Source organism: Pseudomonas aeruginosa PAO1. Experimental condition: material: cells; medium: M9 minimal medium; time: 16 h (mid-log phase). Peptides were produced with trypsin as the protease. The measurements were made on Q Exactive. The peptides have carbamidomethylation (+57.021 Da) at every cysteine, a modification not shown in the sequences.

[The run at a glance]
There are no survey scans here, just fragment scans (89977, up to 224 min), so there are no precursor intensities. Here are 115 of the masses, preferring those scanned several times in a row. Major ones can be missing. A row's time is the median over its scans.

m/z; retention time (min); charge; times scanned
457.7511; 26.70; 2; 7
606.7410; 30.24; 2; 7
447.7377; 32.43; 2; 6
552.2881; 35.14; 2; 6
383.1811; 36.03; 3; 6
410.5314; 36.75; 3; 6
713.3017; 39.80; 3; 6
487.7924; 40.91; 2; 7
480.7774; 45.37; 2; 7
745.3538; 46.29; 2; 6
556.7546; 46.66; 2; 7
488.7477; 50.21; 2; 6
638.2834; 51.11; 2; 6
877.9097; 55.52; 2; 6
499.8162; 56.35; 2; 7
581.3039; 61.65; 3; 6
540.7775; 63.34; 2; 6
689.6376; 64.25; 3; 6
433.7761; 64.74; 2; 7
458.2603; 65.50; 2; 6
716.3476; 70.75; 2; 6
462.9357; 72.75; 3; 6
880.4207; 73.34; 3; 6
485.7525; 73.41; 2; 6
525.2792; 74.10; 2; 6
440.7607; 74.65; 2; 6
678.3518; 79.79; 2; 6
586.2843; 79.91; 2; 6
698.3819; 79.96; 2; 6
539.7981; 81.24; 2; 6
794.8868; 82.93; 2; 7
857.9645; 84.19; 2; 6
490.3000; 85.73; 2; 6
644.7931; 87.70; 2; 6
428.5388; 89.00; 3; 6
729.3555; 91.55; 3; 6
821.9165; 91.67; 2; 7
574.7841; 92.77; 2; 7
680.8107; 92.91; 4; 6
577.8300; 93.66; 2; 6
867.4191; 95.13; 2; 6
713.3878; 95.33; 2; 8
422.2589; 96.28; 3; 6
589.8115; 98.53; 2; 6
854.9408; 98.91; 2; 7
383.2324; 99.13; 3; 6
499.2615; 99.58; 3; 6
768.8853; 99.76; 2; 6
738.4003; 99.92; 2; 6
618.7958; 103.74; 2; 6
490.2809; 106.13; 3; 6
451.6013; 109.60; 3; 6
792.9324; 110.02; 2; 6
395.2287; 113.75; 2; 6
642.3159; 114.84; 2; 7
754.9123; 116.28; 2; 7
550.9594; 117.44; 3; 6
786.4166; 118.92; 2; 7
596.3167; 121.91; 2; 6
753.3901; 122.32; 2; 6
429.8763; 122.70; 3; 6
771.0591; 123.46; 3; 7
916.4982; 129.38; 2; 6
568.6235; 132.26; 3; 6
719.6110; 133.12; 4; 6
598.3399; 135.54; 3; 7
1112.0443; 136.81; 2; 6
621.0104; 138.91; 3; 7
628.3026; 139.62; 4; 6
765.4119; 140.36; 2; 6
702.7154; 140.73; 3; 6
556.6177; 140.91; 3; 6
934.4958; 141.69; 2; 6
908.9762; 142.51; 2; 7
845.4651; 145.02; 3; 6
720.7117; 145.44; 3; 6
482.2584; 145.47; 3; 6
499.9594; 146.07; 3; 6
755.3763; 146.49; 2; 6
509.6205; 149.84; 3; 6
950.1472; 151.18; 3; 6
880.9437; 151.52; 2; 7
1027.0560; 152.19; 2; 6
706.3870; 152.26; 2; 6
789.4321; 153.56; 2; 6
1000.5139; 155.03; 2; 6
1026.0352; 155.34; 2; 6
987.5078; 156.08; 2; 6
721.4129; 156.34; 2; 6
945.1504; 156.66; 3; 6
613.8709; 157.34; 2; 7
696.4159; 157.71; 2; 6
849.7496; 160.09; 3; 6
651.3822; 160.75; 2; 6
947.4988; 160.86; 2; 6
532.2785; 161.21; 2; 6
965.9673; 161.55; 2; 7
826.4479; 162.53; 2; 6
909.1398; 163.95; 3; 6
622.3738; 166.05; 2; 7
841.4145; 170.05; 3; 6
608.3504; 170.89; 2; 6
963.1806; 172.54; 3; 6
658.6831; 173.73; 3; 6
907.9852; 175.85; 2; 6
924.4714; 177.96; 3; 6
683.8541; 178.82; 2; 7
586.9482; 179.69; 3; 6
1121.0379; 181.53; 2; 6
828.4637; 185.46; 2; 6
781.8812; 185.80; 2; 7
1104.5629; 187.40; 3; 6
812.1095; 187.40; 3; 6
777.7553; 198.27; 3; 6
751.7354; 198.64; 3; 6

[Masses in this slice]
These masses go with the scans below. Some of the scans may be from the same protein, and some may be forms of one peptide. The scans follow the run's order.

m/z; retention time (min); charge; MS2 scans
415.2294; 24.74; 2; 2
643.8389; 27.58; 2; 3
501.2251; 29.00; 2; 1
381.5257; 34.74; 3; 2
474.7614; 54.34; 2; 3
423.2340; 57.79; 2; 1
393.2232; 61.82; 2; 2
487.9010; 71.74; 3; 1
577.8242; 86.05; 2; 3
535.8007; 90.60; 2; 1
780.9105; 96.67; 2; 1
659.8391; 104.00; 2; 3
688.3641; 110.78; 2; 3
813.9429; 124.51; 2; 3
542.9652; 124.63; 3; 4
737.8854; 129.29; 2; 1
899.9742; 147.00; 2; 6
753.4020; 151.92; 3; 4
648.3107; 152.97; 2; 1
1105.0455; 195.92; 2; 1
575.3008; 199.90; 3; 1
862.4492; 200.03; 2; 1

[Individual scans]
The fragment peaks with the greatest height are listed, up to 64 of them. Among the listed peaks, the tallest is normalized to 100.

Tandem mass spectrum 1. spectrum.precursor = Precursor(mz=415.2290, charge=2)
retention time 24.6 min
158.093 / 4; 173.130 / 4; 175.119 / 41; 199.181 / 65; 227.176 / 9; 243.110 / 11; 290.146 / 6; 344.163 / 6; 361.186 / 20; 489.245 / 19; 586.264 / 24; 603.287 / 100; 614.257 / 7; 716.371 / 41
Fragment ions:
  158.093 y1-NH3
  175.119 y1
  199.181 a2
  227.176 b2
  243.110 int NQ
  290.146 y2
  361.186 y3
  489.245 y4
  586.264 y5-NH3
  603.287 y5
  716.371 y6
Call: LLNQADR (0.99)
Source protein: Chaperone protein ClpB (clpB, Q9HVN5)

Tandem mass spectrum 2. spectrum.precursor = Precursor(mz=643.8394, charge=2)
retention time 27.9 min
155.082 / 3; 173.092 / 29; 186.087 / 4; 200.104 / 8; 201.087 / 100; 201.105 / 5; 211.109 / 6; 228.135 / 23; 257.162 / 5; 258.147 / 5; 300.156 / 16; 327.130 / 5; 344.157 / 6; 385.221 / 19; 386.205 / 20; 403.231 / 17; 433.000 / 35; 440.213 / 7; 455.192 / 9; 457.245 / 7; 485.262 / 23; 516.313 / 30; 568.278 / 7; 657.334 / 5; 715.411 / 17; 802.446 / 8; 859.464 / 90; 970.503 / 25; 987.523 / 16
Fragment ions:
  173.092 a2
  186.087 int QG
  200.104 int AQ
  201.087 b2
  228.135 int VQ
  257.162 y2-H2O
  258.147 y2-NH3
  300.156 b3
  344.157 int QGSA
  385.221 y3-H2O
  386.205 y3-NH3
  403.231 y3
  485.262 y9-H2O^2+
  516.313 y4
  715.411 y6
  802.446 y7
  859.464 y8
  970.503 y9-NH3
  987.523 y9
Call: AEVQGSAQIQQK (0.99)
Source protein: Chaperone protein ClpB (clpB, Q9HVN5)

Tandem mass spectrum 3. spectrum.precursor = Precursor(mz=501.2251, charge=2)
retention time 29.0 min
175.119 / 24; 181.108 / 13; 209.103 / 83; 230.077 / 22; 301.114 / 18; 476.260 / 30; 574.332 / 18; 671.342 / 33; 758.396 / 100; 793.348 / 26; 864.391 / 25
Fragment ions:
  175.119 y1
  181.108 a2
  209.103 b2
  476.260 y4
  793.348 y7
  864.391 y8
Call: HASDDFPGR (0.99)
Source protein: Probable short-chain dehydrogenase (PA4162, Q9HWL9)

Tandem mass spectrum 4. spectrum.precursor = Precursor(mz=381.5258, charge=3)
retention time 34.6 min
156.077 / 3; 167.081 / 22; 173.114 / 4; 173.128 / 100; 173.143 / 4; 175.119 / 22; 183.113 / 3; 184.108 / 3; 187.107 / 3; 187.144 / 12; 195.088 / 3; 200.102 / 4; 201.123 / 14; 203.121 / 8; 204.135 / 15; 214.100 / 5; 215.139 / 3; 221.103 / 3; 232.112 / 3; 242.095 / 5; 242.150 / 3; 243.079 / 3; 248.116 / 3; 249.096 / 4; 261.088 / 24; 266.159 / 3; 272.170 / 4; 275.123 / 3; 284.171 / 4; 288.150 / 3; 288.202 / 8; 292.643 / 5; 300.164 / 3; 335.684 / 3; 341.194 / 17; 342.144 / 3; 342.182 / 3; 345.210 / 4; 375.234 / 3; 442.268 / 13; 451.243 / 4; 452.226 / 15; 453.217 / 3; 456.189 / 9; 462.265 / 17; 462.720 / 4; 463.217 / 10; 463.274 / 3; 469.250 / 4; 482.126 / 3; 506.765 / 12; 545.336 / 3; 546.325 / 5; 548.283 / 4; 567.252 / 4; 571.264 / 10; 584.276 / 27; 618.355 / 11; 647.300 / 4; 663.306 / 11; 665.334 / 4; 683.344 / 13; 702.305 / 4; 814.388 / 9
Fragment ions:
  173.128 a2
  183.113 b2-H2O
  187.107 y2-NH3
  195.088 int HG
  201.123 b2
  204.135 y2
  242.150 int LQ
  292.643 y5^2+
  341.194 y3
  342.182 y6^2+
  451.243 y4-H2O
  452.226 y4-NH3
  462.720 y8-H2O^2+
  463.217 y8-NH3^2+
  469.250 y4
  567.252 y5-NH3
  584.276 y5
  665.334 y6-H2O
  683.344 y6
  814.388 y7
Call: SLQMVDQHGK (0.99)
Source protein: Chaperone protein ClpB (clpB, Q9HVN5)

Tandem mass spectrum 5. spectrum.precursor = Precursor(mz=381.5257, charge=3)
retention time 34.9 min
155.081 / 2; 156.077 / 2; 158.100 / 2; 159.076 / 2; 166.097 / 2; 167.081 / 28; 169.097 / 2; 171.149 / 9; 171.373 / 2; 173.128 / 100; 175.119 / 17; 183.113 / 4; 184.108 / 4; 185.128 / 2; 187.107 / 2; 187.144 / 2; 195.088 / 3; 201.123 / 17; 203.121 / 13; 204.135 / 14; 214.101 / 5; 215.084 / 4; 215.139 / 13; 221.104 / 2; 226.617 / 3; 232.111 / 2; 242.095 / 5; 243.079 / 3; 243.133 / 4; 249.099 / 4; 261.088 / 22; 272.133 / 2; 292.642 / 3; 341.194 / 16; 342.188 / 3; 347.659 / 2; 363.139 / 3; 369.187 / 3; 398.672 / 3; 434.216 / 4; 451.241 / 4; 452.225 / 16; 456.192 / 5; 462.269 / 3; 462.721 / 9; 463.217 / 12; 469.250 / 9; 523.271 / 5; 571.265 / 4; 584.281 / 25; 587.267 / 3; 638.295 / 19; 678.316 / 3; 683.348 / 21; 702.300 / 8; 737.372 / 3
The same precursor as scan 4 and at about the same time. Shared peaks include that scan's b2, y2, y3, y4, y5, y5^2+ and y6.
Fragment ions:
  173.128 a2
  183.113 b2-H2O
  187.107 y2-NH3
  195.088 int HG
  201.123 b2
  204.135 y2
  226.617 y4-NH3^2+
  272.133 y7^3+
  292.642 y5^2+
  341.194 y3
  451.241 y4-H2O
  452.225 y4-NH3
  462.721 y8-H2O^2+
  463.217 y8-NH3^2+
  469.250 y4
  584.281 y5
  683.348 y6
Call: SLQMVDQHGK (0.99)
Source protein: Chaperone protein ClpB (clpB, Q9HVN5)

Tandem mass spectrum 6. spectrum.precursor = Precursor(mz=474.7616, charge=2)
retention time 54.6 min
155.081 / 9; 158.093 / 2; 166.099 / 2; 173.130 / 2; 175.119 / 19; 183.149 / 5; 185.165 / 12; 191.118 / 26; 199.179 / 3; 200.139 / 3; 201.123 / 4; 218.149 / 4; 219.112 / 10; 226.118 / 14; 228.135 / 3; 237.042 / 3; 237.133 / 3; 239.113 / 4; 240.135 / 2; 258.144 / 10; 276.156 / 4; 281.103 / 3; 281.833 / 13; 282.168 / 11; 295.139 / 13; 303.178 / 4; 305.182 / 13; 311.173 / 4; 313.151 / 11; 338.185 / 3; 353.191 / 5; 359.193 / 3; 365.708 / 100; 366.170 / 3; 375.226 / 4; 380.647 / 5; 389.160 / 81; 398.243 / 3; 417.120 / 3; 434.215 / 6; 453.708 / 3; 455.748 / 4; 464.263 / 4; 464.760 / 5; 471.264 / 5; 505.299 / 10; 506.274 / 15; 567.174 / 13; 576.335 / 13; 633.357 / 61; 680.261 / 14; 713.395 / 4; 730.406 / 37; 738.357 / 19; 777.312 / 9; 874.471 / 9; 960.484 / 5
Fragment ions:
  155.081 int PG
  191.118 a2
  200.139 y2-H2O
  201.123 y2-NH3
  218.149 y2
  219.112 b2
  226.118 int APG
  305.182 y3
  313.151 int PGAS
  359.193 int ASIS
  365.708 y8^2+
  505.299 y5
  576.335 y6
  633.357 y7
  730.406 y8
Call: FAPGASISAK (0.99)
Source protein: Chaperone protein ClpB (clpB, Q9HVN5)

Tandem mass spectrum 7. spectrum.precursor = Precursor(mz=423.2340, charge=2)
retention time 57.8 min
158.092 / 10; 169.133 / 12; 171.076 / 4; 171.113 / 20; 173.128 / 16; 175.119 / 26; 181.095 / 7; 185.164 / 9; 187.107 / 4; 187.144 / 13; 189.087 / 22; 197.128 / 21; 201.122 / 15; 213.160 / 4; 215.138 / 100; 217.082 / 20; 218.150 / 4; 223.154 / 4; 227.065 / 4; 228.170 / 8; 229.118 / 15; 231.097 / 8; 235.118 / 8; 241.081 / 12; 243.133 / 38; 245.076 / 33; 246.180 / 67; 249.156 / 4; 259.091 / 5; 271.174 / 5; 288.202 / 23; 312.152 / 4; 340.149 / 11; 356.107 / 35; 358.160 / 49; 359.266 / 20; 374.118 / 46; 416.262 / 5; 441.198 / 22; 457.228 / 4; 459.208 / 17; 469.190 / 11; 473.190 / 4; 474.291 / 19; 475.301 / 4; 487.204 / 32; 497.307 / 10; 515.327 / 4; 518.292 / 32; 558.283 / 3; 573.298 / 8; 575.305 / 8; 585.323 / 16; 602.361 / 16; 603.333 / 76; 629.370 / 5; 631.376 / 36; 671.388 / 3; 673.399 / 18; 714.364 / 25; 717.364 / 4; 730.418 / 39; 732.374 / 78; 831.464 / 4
Fragment ions:
  185.164 int IV-CO
  201.122 int DI-CO
  213.160 int IV
  215.138 a2
  217.082 int ED-CO
  227.065 int ED-H2O
  228.170 y2-H2O
  229.118 int DI
  231.097 int EE-CO
  241.081 int EE-H2O
  243.133 b2
  245.076 int ED
  246.180 y2
  259.091 int EE
  340.149 int EDI-H2O
  356.107 int EED-H2O
  358.160 int EDI
  359.266 y3
  374.118 int EED
  457.228 int EDIV
  459.208 a4
  469.190 b4-H2O
  474.291 y4
  487.204 b4
  585.323 y5-H2O
  603.333 y5
  714.364 y6-H2O
  732.374 y6
Call: LEEDIVK (0.99)
Source protein: Chaperone protein ClpB (clpB, Q9HVN5)

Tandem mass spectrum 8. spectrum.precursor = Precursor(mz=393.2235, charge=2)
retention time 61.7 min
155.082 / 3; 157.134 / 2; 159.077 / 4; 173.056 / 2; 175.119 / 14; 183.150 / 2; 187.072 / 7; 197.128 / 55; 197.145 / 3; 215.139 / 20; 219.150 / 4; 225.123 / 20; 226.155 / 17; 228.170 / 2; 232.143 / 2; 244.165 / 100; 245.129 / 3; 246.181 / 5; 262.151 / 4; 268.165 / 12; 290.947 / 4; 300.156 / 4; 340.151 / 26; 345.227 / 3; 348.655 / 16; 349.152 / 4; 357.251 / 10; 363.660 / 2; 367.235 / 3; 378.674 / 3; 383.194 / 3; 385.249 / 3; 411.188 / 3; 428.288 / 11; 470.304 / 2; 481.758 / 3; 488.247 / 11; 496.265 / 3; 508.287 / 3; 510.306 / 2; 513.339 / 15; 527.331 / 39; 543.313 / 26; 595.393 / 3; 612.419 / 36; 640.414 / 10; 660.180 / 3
Fragment ions:
  159.077 int DA-CO
  187.072 int DA
  215.139 a2
  225.123 b2-H2O
  226.155 y2-H2O
  244.165 y2
  300.156 int LDA
  340.151 b3-H2O
  357.251 y3
  411.188 b4-H2O
  428.288 y4
  543.313 y5
Call: ELDALPK (0.85)
Source protein: Chaperone protein ClpB (clpB, Q9HVN5)

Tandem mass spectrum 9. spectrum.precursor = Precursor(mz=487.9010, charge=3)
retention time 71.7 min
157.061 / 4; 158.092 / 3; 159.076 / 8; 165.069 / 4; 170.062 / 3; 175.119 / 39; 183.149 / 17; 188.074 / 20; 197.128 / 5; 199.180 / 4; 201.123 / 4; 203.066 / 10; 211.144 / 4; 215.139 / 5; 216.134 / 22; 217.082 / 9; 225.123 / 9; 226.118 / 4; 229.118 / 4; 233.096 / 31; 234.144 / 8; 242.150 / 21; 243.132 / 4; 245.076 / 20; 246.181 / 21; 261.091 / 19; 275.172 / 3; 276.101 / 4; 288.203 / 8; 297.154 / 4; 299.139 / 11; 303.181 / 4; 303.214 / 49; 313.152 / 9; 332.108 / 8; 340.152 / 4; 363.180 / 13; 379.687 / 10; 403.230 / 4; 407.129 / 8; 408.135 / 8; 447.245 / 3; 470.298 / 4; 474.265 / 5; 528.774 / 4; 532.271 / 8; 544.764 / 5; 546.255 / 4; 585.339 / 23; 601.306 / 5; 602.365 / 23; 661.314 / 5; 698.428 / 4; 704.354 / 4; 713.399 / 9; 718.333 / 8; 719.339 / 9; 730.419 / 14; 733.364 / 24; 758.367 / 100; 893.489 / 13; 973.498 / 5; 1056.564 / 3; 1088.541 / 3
Fragment ions:
  158.092 y1-NH3
  175.119 y1
  233.096 a2
  261.091 b2
  379.687 y6^2+
  403.230 y3
  532.271 y4
  544.764 y9^2+
  601.306 y10^2+
  661.314 y5
  758.367 y6
  973.498 y8
Call: MEIDSKPEELDR (0.99)
Source protein: Chaperone protein ClpB (clpB, Q9HVN5)

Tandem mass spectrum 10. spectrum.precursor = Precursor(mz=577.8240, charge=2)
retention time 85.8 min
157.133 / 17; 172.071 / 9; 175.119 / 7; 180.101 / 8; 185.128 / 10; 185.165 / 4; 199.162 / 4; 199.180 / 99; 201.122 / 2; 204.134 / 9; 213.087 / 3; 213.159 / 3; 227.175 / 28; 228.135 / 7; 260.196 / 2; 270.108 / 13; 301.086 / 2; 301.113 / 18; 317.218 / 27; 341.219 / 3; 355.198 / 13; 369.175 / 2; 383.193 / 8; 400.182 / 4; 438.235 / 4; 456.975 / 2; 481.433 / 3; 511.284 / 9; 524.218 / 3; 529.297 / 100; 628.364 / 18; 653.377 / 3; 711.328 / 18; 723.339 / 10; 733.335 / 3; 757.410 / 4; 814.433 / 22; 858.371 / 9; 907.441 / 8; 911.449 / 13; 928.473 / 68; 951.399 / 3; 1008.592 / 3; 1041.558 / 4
Fragment ions:
  172.071 int NG
  199.180 a2
  213.087 int PD
  227.175 b2
  228.135 int IN
  260.196 y2
  270.108 int PDG
  301.113 int NGE
  317.218 y3
  341.219 b3
  369.175 int VPDG
  383.193 int GEVP
  400.182 int NGEV
  511.284 y5-H2O
  529.297 y5
  628.364 y6
  757.410 y7
  814.433 y8
  911.449 y9-NH3
  928.473 y9
  1041.558 y10
Call: IINGEVPDGLK (0.99)
Source protein: Chaperone protein ClpB (clpB, Q9HVN5)

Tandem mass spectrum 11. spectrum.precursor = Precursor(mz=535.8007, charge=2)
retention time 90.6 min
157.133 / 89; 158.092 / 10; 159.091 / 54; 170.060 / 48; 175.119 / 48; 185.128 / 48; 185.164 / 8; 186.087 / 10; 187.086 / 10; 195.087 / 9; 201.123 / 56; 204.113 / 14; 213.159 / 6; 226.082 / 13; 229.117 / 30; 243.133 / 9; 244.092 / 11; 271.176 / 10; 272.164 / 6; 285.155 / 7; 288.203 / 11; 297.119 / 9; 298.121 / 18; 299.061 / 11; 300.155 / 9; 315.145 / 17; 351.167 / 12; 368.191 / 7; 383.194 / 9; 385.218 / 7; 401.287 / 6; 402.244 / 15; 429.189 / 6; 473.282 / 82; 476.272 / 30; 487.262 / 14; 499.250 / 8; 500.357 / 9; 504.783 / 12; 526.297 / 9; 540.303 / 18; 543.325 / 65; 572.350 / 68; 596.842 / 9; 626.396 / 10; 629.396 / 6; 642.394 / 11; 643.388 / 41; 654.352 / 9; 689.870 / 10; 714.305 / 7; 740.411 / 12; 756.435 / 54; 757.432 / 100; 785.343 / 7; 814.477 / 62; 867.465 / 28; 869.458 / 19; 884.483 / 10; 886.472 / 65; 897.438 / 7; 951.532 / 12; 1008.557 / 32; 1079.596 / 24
Fragment ions:
  157.133 a2
  158.092 y1-NH3
  175.119 y1
  185.128 b2
  186.087 int NA
  226.082 int EN-H2O
  243.133 int LE
  244.092 int EN
  271.176 y2-NH3
  285.155 int NAV
  288.203 y2
  385.218 y3-NH3
  402.244 y3
  473.282 y4
  499.250 b5
  572.350 y5
  643.388 y6
  740.411 y7-NH3
  757.432 y7
  886.472 y8
Call: ALENAVANLR (0.99)
Source protein: Chaperone protein ClpB (clpB, Q9HVN5)
Probable second peptide in the scan: VEADIAGHGQEVLIR, charge 3, m/z 536.29; its peaks: b2 229.117, b3 300.155, y3 401.287, y4 500.357, y5 629.396, y7 814.477, y8 951.532, y9 1008.557, y10 1079.596

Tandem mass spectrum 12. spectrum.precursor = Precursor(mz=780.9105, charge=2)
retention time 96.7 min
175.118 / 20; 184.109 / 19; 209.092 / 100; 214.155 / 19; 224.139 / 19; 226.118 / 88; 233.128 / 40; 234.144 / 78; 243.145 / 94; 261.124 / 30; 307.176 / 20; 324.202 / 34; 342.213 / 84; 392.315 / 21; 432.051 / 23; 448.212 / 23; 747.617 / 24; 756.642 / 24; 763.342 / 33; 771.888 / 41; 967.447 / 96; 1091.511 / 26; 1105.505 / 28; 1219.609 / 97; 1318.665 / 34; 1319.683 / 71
Fragment ions:
  226.118 b2-NH3
  234.144 y2
  243.145 b2
  324.202 b3-H2O
  342.213 b3
  1219.609 y11
  1318.665 y12
Call: NKVTDEEIAEVVSK (0.60)
Source protein: Chaperone protein ClpB (clpB, Q9HVN5), if the peptide is right

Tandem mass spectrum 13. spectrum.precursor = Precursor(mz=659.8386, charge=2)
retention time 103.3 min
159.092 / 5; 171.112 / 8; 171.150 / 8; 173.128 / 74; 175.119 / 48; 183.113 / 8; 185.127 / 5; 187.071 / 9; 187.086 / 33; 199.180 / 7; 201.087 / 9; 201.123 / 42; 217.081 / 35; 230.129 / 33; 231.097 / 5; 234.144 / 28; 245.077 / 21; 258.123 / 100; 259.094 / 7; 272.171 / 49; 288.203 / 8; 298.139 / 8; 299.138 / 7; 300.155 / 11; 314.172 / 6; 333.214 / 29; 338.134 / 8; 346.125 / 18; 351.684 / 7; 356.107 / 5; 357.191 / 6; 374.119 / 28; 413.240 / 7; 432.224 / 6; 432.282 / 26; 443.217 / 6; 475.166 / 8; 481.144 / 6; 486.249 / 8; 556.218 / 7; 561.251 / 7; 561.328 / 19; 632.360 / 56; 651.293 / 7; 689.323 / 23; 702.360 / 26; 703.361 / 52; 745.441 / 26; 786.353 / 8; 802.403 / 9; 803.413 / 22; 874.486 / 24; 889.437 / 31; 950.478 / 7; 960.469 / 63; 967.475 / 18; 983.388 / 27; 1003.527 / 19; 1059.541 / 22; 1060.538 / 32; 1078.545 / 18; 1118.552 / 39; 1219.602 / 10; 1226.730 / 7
Fragment ions:
  173.128 a2
  183.113 b2-H2O
  201.123 b2
  234.144 y2
  298.139 b3-H2O
  300.155 int AEV
  314.172 int EIA
  333.214 y3
  346.125 int TDE
  356.107 int DEE-H2O
  374.119 int DEE
  413.240 int IAEV
  432.282 y4
  475.166 int TDEE
  556.218 b5-H2O
  561.328 y5
  632.360 y6
  745.441 y7
  874.486 y8
  1003.527 y9
  1118.552 y10
  1219.602 y11
Call: VTDEEIAEVVSK (0.99)
Source protein: Chaperone protein ClpB (clpB, Q9HVN5)

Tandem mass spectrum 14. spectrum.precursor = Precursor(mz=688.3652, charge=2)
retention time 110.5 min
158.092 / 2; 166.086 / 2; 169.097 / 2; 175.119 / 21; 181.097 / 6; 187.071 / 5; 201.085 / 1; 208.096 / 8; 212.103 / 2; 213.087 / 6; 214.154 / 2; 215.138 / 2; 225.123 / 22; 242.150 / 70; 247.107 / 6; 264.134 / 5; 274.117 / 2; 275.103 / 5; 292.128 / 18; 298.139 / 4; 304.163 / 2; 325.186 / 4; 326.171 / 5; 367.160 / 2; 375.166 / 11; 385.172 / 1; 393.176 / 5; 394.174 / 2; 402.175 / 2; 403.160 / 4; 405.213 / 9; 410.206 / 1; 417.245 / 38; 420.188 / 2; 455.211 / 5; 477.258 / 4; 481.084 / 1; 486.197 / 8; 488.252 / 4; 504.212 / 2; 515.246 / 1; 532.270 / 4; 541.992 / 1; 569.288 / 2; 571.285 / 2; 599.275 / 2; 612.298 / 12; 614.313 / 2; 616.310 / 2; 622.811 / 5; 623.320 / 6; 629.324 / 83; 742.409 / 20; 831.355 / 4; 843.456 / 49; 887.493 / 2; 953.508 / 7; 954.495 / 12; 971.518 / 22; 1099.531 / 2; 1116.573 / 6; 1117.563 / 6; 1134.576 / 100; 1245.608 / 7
Fragment ions:
  158.092 y1-NH3
  175.119 y1
  213.087 int PD
  214.154 a2
  215.138 int TI
  225.123 b2-NH3
  242.150 b2
  264.134 int QY-CO
  292.128 int QY
  304.163 y2
  326.171 int IPD
  375.166 int YQT-H2O
  393.176 int YQT
  405.213 b3
  417.245 y3
  420.188 int QYQ
  455.211 int PDLE
  477.258 y8-H2O^2+
  515.246 y4-NH3
  532.270 y4
  612.298 y5-NH3
  616.310 b5-H2O
  622.811 y10-H2O^2+
  629.324 y5
  742.409 y6
  843.456 y7
  953.508 y8-H2O
  954.495 y8-NH3
  971.518 y8
  1116.573 y9-H2O
  1134.576 y9
  1245.608 y10-NH3
Call: IQYQTIPDLER (0.99)
Source protein: Chaperone protein ClpB (clpB, Q9HVN5)

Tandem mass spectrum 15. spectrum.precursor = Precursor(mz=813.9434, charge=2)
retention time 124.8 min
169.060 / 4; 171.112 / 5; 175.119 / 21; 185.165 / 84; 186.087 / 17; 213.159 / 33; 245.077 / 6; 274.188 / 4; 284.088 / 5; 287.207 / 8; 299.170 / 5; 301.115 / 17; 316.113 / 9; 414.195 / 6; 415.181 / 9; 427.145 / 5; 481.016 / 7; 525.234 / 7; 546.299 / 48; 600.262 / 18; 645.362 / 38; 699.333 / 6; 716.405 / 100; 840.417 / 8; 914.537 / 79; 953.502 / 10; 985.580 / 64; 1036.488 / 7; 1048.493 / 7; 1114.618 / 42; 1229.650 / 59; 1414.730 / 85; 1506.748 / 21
Fragment ions:
  171.112 int IG
  175.119 y1
  185.165 a2
  186.087 int GQ
  213.159 b2
  245.077 int DE
  274.188 y2
  299.170 int IGQ
  301.115 int GQD
  316.113 int DEA
  415.181 int DEAV
  546.299 y5
  645.362 y6
  716.405 y7
  914.537 y9
  985.580 y10
  1114.618 y11
  1229.650 y12
  1414.730 y14
Call: VIGQDEAVVAVSNAVR (0.99)
Source protein: Chaperone protein ClpB (clpB, Q9HVN5)

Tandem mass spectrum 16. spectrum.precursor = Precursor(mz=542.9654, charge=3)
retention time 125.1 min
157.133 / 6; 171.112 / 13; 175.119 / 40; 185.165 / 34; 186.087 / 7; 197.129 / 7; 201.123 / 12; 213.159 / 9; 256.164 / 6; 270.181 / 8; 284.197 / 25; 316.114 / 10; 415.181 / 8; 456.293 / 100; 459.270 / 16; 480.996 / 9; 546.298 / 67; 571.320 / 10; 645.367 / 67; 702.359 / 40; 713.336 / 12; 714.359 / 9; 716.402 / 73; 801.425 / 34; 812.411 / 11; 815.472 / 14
The same neutral mass as scan 15, at another charge and at about the same time. The peaks in common include that scan's b2, y1, y5, y6 and y7.
Fragment ions:
  171.112 int IG
  175.119 y1
  185.165 a2
  186.087 int GQ
  213.159 b2
  270.181 b3
  316.114 int DEA
  415.181 int DEAV
  459.270 y4
  546.298 y5
  645.367 y6
  713.336 b7
  716.402 y7
  812.411 b8
  815.472 y8
Call: VIGQDEAVVAVSNAVR (0.99)
Source protein: Chaperone protein ClpB (clpB, Q9HVN5)

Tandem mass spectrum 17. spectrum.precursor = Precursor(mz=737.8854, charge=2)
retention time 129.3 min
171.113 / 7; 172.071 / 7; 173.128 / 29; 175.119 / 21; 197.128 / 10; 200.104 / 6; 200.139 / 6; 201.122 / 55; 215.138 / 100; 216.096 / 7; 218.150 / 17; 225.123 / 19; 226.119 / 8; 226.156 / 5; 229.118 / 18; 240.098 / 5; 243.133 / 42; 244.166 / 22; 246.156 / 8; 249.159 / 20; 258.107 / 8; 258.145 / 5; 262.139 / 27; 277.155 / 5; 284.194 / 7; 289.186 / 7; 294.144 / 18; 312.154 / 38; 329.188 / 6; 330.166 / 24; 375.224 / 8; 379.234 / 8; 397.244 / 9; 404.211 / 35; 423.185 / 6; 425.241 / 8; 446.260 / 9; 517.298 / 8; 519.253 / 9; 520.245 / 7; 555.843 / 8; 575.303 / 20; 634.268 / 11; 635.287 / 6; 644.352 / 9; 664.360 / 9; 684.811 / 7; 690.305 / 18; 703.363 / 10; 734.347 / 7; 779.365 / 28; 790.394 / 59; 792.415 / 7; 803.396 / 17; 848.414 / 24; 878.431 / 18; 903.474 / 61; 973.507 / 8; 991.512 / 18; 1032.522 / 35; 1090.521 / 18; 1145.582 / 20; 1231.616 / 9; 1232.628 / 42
Fragment ions:
  173.128 int LS-CO
  201.122 int LS
  215.138 a2
  216.096 int SQ
  225.123 b2-H2O
  229.118 int LD
  240.098 int QE-H2O
  243.133 b2
  258.107 int QE
  262.139 y2
  312.154 b3-H2O
  330.166 b3
  375.224 y3
  425.241 b4-H2O
  446.260 y4
  575.303 y5
  664.360 y12-H2O^2+
  703.363 y6
  790.394 y7
  903.474 y8
  1032.522 y9
  1232.628 y11
Call: ELSLELSQEALDK (0.99)
Source protein: Chaperone protein ClpB (clpB, Q9HVN5)

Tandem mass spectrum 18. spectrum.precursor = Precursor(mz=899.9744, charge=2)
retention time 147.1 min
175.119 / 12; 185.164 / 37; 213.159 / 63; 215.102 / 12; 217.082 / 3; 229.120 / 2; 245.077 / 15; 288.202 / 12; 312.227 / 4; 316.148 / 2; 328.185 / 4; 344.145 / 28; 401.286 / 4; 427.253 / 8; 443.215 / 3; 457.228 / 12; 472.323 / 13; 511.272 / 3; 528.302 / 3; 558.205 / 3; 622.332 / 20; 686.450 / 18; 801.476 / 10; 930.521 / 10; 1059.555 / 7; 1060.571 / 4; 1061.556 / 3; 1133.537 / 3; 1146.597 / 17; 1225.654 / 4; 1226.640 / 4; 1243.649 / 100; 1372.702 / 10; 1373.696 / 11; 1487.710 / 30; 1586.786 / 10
Fragment ions:
  175.119 y1
  185.164 a2
  213.159 b2
  215.102 int VD
  217.082 int SE
  245.077 int DE
  288.202 y2
  312.227 b3
  328.185 int LVD
  344.145 int VDE
  401.286 y3
  427.253 b4
  457.228 int LVDE
  472.323 y4
  558.205 int PSEED
  622.332 y11^2+
  686.450 y6
  801.476 y7
  930.521 y8
  1059.555 y9
  1146.597 y10
  1243.649 y11
  1372.702 y12
  1373.696 y12 13C
  1487.710 y13
  1586.786 y14
Call: VLVDEPSEEDTIAILR (0.99)
Source protein: Chaperone protein ClpB (clpB, Q9HVN5)

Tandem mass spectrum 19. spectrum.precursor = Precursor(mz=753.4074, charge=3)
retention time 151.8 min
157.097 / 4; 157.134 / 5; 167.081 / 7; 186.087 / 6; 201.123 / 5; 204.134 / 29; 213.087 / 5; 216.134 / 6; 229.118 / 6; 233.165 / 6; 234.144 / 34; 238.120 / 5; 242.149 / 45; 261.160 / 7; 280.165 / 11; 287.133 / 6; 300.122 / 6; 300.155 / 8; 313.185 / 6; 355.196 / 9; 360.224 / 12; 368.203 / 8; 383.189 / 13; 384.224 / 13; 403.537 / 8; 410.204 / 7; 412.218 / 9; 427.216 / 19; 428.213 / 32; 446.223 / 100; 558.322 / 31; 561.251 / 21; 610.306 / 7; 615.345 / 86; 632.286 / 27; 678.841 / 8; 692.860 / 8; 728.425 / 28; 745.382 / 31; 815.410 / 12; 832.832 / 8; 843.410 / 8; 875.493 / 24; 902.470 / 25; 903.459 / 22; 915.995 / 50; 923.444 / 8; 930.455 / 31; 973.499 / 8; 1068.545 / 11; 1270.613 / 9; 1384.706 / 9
Fragment ions:
  157.097 int GV
  204.134 y2
  213.087 int DP
  233.165 int FL-CO
  242.149 b3
  261.160 int FL
  300.155 int LAD
  313.185 b4
  355.196 int PTGV
  360.224 y4
  368.203 int PNR
  410.204 b5-H2O
  412.218 int PTGVG
  428.213 b5
  558.322 y6
  615.345 y7
  728.425 y8
  875.493 y9
  915.995 y18^2+
  973.499 y19^2+
  1270.613 b13
Call: AGLADPNRPSGSFLFLGPTGVGK (0.90)
Source protein: Chaperone protein ClpB (clpB, Q9HVN5)

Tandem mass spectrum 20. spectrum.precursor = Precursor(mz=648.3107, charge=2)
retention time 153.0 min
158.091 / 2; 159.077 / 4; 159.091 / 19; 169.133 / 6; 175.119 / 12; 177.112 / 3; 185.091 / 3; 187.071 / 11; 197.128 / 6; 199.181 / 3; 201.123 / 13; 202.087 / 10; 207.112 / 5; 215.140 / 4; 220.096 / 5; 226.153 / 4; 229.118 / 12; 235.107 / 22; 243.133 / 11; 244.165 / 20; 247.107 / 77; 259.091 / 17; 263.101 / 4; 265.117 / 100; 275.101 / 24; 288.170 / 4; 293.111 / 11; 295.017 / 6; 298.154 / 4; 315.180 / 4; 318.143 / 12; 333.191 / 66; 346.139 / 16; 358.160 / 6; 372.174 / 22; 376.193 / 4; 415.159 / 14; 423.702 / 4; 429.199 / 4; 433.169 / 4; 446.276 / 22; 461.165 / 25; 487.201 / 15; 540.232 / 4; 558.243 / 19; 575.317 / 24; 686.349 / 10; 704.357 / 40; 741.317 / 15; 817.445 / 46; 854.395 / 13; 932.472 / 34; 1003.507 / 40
Fragment ions:
  159.077 int AD-CO
  159.091 Imm-W
  187.071 int AD
  201.123 int DL-CO
  207.112 int YA-CO
  215.140 int LE-CO
  229.118 int DL
  235.107 int YA
  243.133 int LE
  259.091 int EE
  265.117 a2
  275.101 b2-H2O
  293.111 b2
  315.180 y2-H2O
  333.191 y2
  346.139 b3-H2O
  358.160 int DLE
  372.174 int LEE
  429.199 int ADLE
  446.276 y3
  461.165 b4-H2O
  487.201 int DLEE
  575.317 y4
  686.349 y5-H2O
  704.357 y5
  817.445 y6
  932.472 y7
  1003.507 y8
Call: EYADLEEIWK (0.99)
Source protein: Chaperone protein ClpB (clpB, Q9HVN5)

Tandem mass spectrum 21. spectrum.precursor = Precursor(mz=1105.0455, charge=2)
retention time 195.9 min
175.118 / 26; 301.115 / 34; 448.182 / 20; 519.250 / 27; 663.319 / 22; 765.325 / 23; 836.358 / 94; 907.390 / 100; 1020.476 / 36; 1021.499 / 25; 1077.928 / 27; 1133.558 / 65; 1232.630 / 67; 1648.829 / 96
Fragment ions:
  175.118 y1
  301.115 b3
  448.182 b4
  519.250 y4
  765.325 y6
  836.358 y7
  907.390 y8
  1020.476 y9
  1133.558 y10
  1232.630 y11
  1648.829 y15
Call: GDQFISSELVLLAAMDENTR (0.99)
Source protein: Chaperone protein ClpB (clpB, Q9HVN5)

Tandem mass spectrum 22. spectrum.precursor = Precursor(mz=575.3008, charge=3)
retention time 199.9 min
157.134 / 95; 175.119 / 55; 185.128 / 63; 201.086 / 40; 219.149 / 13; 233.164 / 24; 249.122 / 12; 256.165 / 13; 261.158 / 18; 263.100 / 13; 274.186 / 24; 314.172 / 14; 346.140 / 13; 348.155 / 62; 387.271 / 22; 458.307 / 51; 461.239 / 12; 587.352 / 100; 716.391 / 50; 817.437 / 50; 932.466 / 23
Fragment ions:
  157.134 a2
  175.119 y1
  185.128 b2
  201.086 int AE
  233.164 int FL-CO
  256.165 b3
  261.158 int FL
  263.100 int FD
  274.186 y2
  314.172 int LAE
  348.155 int AEF
  387.271 y3
  458.307 y4
  461.239 int LAEF
  587.352 y5
  716.391 y6
  817.437 y7
  932.466 y8
Call: ALAEFLFDTEEALVR (0.99)
Source protein: Chaperone protein ClpB (clpB, Q9HVN5)

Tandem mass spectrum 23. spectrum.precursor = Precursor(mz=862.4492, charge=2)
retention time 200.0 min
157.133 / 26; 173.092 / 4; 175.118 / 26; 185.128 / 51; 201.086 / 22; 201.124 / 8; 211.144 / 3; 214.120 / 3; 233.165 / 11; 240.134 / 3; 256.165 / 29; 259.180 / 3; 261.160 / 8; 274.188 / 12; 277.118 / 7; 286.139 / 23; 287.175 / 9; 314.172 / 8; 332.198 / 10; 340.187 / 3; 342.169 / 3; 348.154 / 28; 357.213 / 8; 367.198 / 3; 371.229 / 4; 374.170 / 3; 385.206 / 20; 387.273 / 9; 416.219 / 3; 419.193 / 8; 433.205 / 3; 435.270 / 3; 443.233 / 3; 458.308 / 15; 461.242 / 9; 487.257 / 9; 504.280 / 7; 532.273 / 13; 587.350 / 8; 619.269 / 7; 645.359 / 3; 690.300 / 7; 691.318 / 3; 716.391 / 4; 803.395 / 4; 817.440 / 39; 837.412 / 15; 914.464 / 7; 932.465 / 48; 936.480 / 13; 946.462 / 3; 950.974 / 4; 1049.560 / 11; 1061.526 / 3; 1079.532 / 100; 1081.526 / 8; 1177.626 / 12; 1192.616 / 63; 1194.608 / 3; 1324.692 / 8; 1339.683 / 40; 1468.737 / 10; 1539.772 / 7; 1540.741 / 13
The same neutral mass as scan 22, in a different charge state and at about the same time. The peaks in common include scan 22's y1, y2, y3, y4, y5, y6, y7 and y8.
Fragment ions:
  157.133 a2
  173.092 int AE-CO
  175.118 y1
  185.128 b2
  201.086 int AE
  233.165 int FL-CO
  256.165 b3
  261.160 int FL
  274.188 y2
  277.118 int EF
  314.172 int LAE
  348.154 int AEF
  357.213 a4
  367.198 b4-H2O
  385.206 b4
  387.273 y3
  458.308 y4
  461.242 int LAEF
  504.280 a5
  532.273 b5
  587.350 y5
  645.359 b6
  716.391 y6
  817.440 y7
  914.464 y8-H2O
  932.465 y8
  1061.526 y9-H2O
  1079.532 y9
  1192.616 y10
  1339.683 y11
  1468.737 y12
  1539.772 y13
Call: ALAEFLFDTEEALVR (0.99)
Source protein: Chaperone protein ClpB (clpB, Q9HVN5)
Probable second peptide in the scan: IGDLFQLVSEADFIR, charge 2, m/z 861.96; its peaks: b3 286.139, y3 435.270, y7 837.412, y8 936.480, y9 1049.560, y11 1324.692

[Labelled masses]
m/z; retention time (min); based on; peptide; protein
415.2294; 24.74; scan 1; LLNQADR; clpB
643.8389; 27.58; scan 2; AEVQGSAQIQQK; clpB
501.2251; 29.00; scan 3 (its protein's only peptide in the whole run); HASDDFPGR; Probable short-chain dehydrogenase (Q9HWL9) (rests on one peptide)
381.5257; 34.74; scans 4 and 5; SLQMVDQHGK; clpB
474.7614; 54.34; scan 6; FAPGASISAK; clpB
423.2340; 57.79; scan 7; LEEDIVK; clpB
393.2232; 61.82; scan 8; ELDALPK; clpB
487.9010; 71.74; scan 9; MEIDSKPEELDR; clpB
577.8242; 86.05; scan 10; IINGEVPDGLK; clpB
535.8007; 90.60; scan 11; ALENAVANLR; clpB
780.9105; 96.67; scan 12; NKVTDEEIAEVVSK (uncertain); clpB, if the peptide is right
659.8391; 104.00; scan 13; VTDEEIAEVVSK; clpB
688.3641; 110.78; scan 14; IQYQTIPDLER; clpB
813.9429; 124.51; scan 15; VIGQDEAVVAVSNAVR; clpB
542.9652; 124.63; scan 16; VIGQDEAVVAVSNAVR; clpB
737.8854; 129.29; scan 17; ELSLELSQEALDK; clpB
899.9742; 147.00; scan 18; VLVDEPSEEDTIAILR; clpB
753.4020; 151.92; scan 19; AGLADPNRPSGSFLFLGPTGVGK; clpB
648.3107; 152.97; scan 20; EYADLEEIWK; clpB
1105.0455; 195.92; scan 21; GDQFISSELVLLAAMDENTR; clpB
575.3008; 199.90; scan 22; ALAEFLFDTEEALVR; clpB
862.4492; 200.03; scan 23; ALAEFLFDTEEALVR; clpB

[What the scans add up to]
- Scans 1, 2, 4, 5, 6, 7, 8, 9, 10, 11, 13, 14, 15, 16, 17, 18, 19, 20, 21, 22 and 23: 18 peptides of Chaperone protein ClpB (clpB, Q9HVN5). These scans cover residues 67-73, 90-96, 102-121, 135-144, 223-233, 336-351, 403-414, 444-450, 454-463, 467-478, 501-521, 531-542, 570-585, 589-611, 617-631, 788-800 and 836-845 of its 854 residues. Scan 12 may belong here too.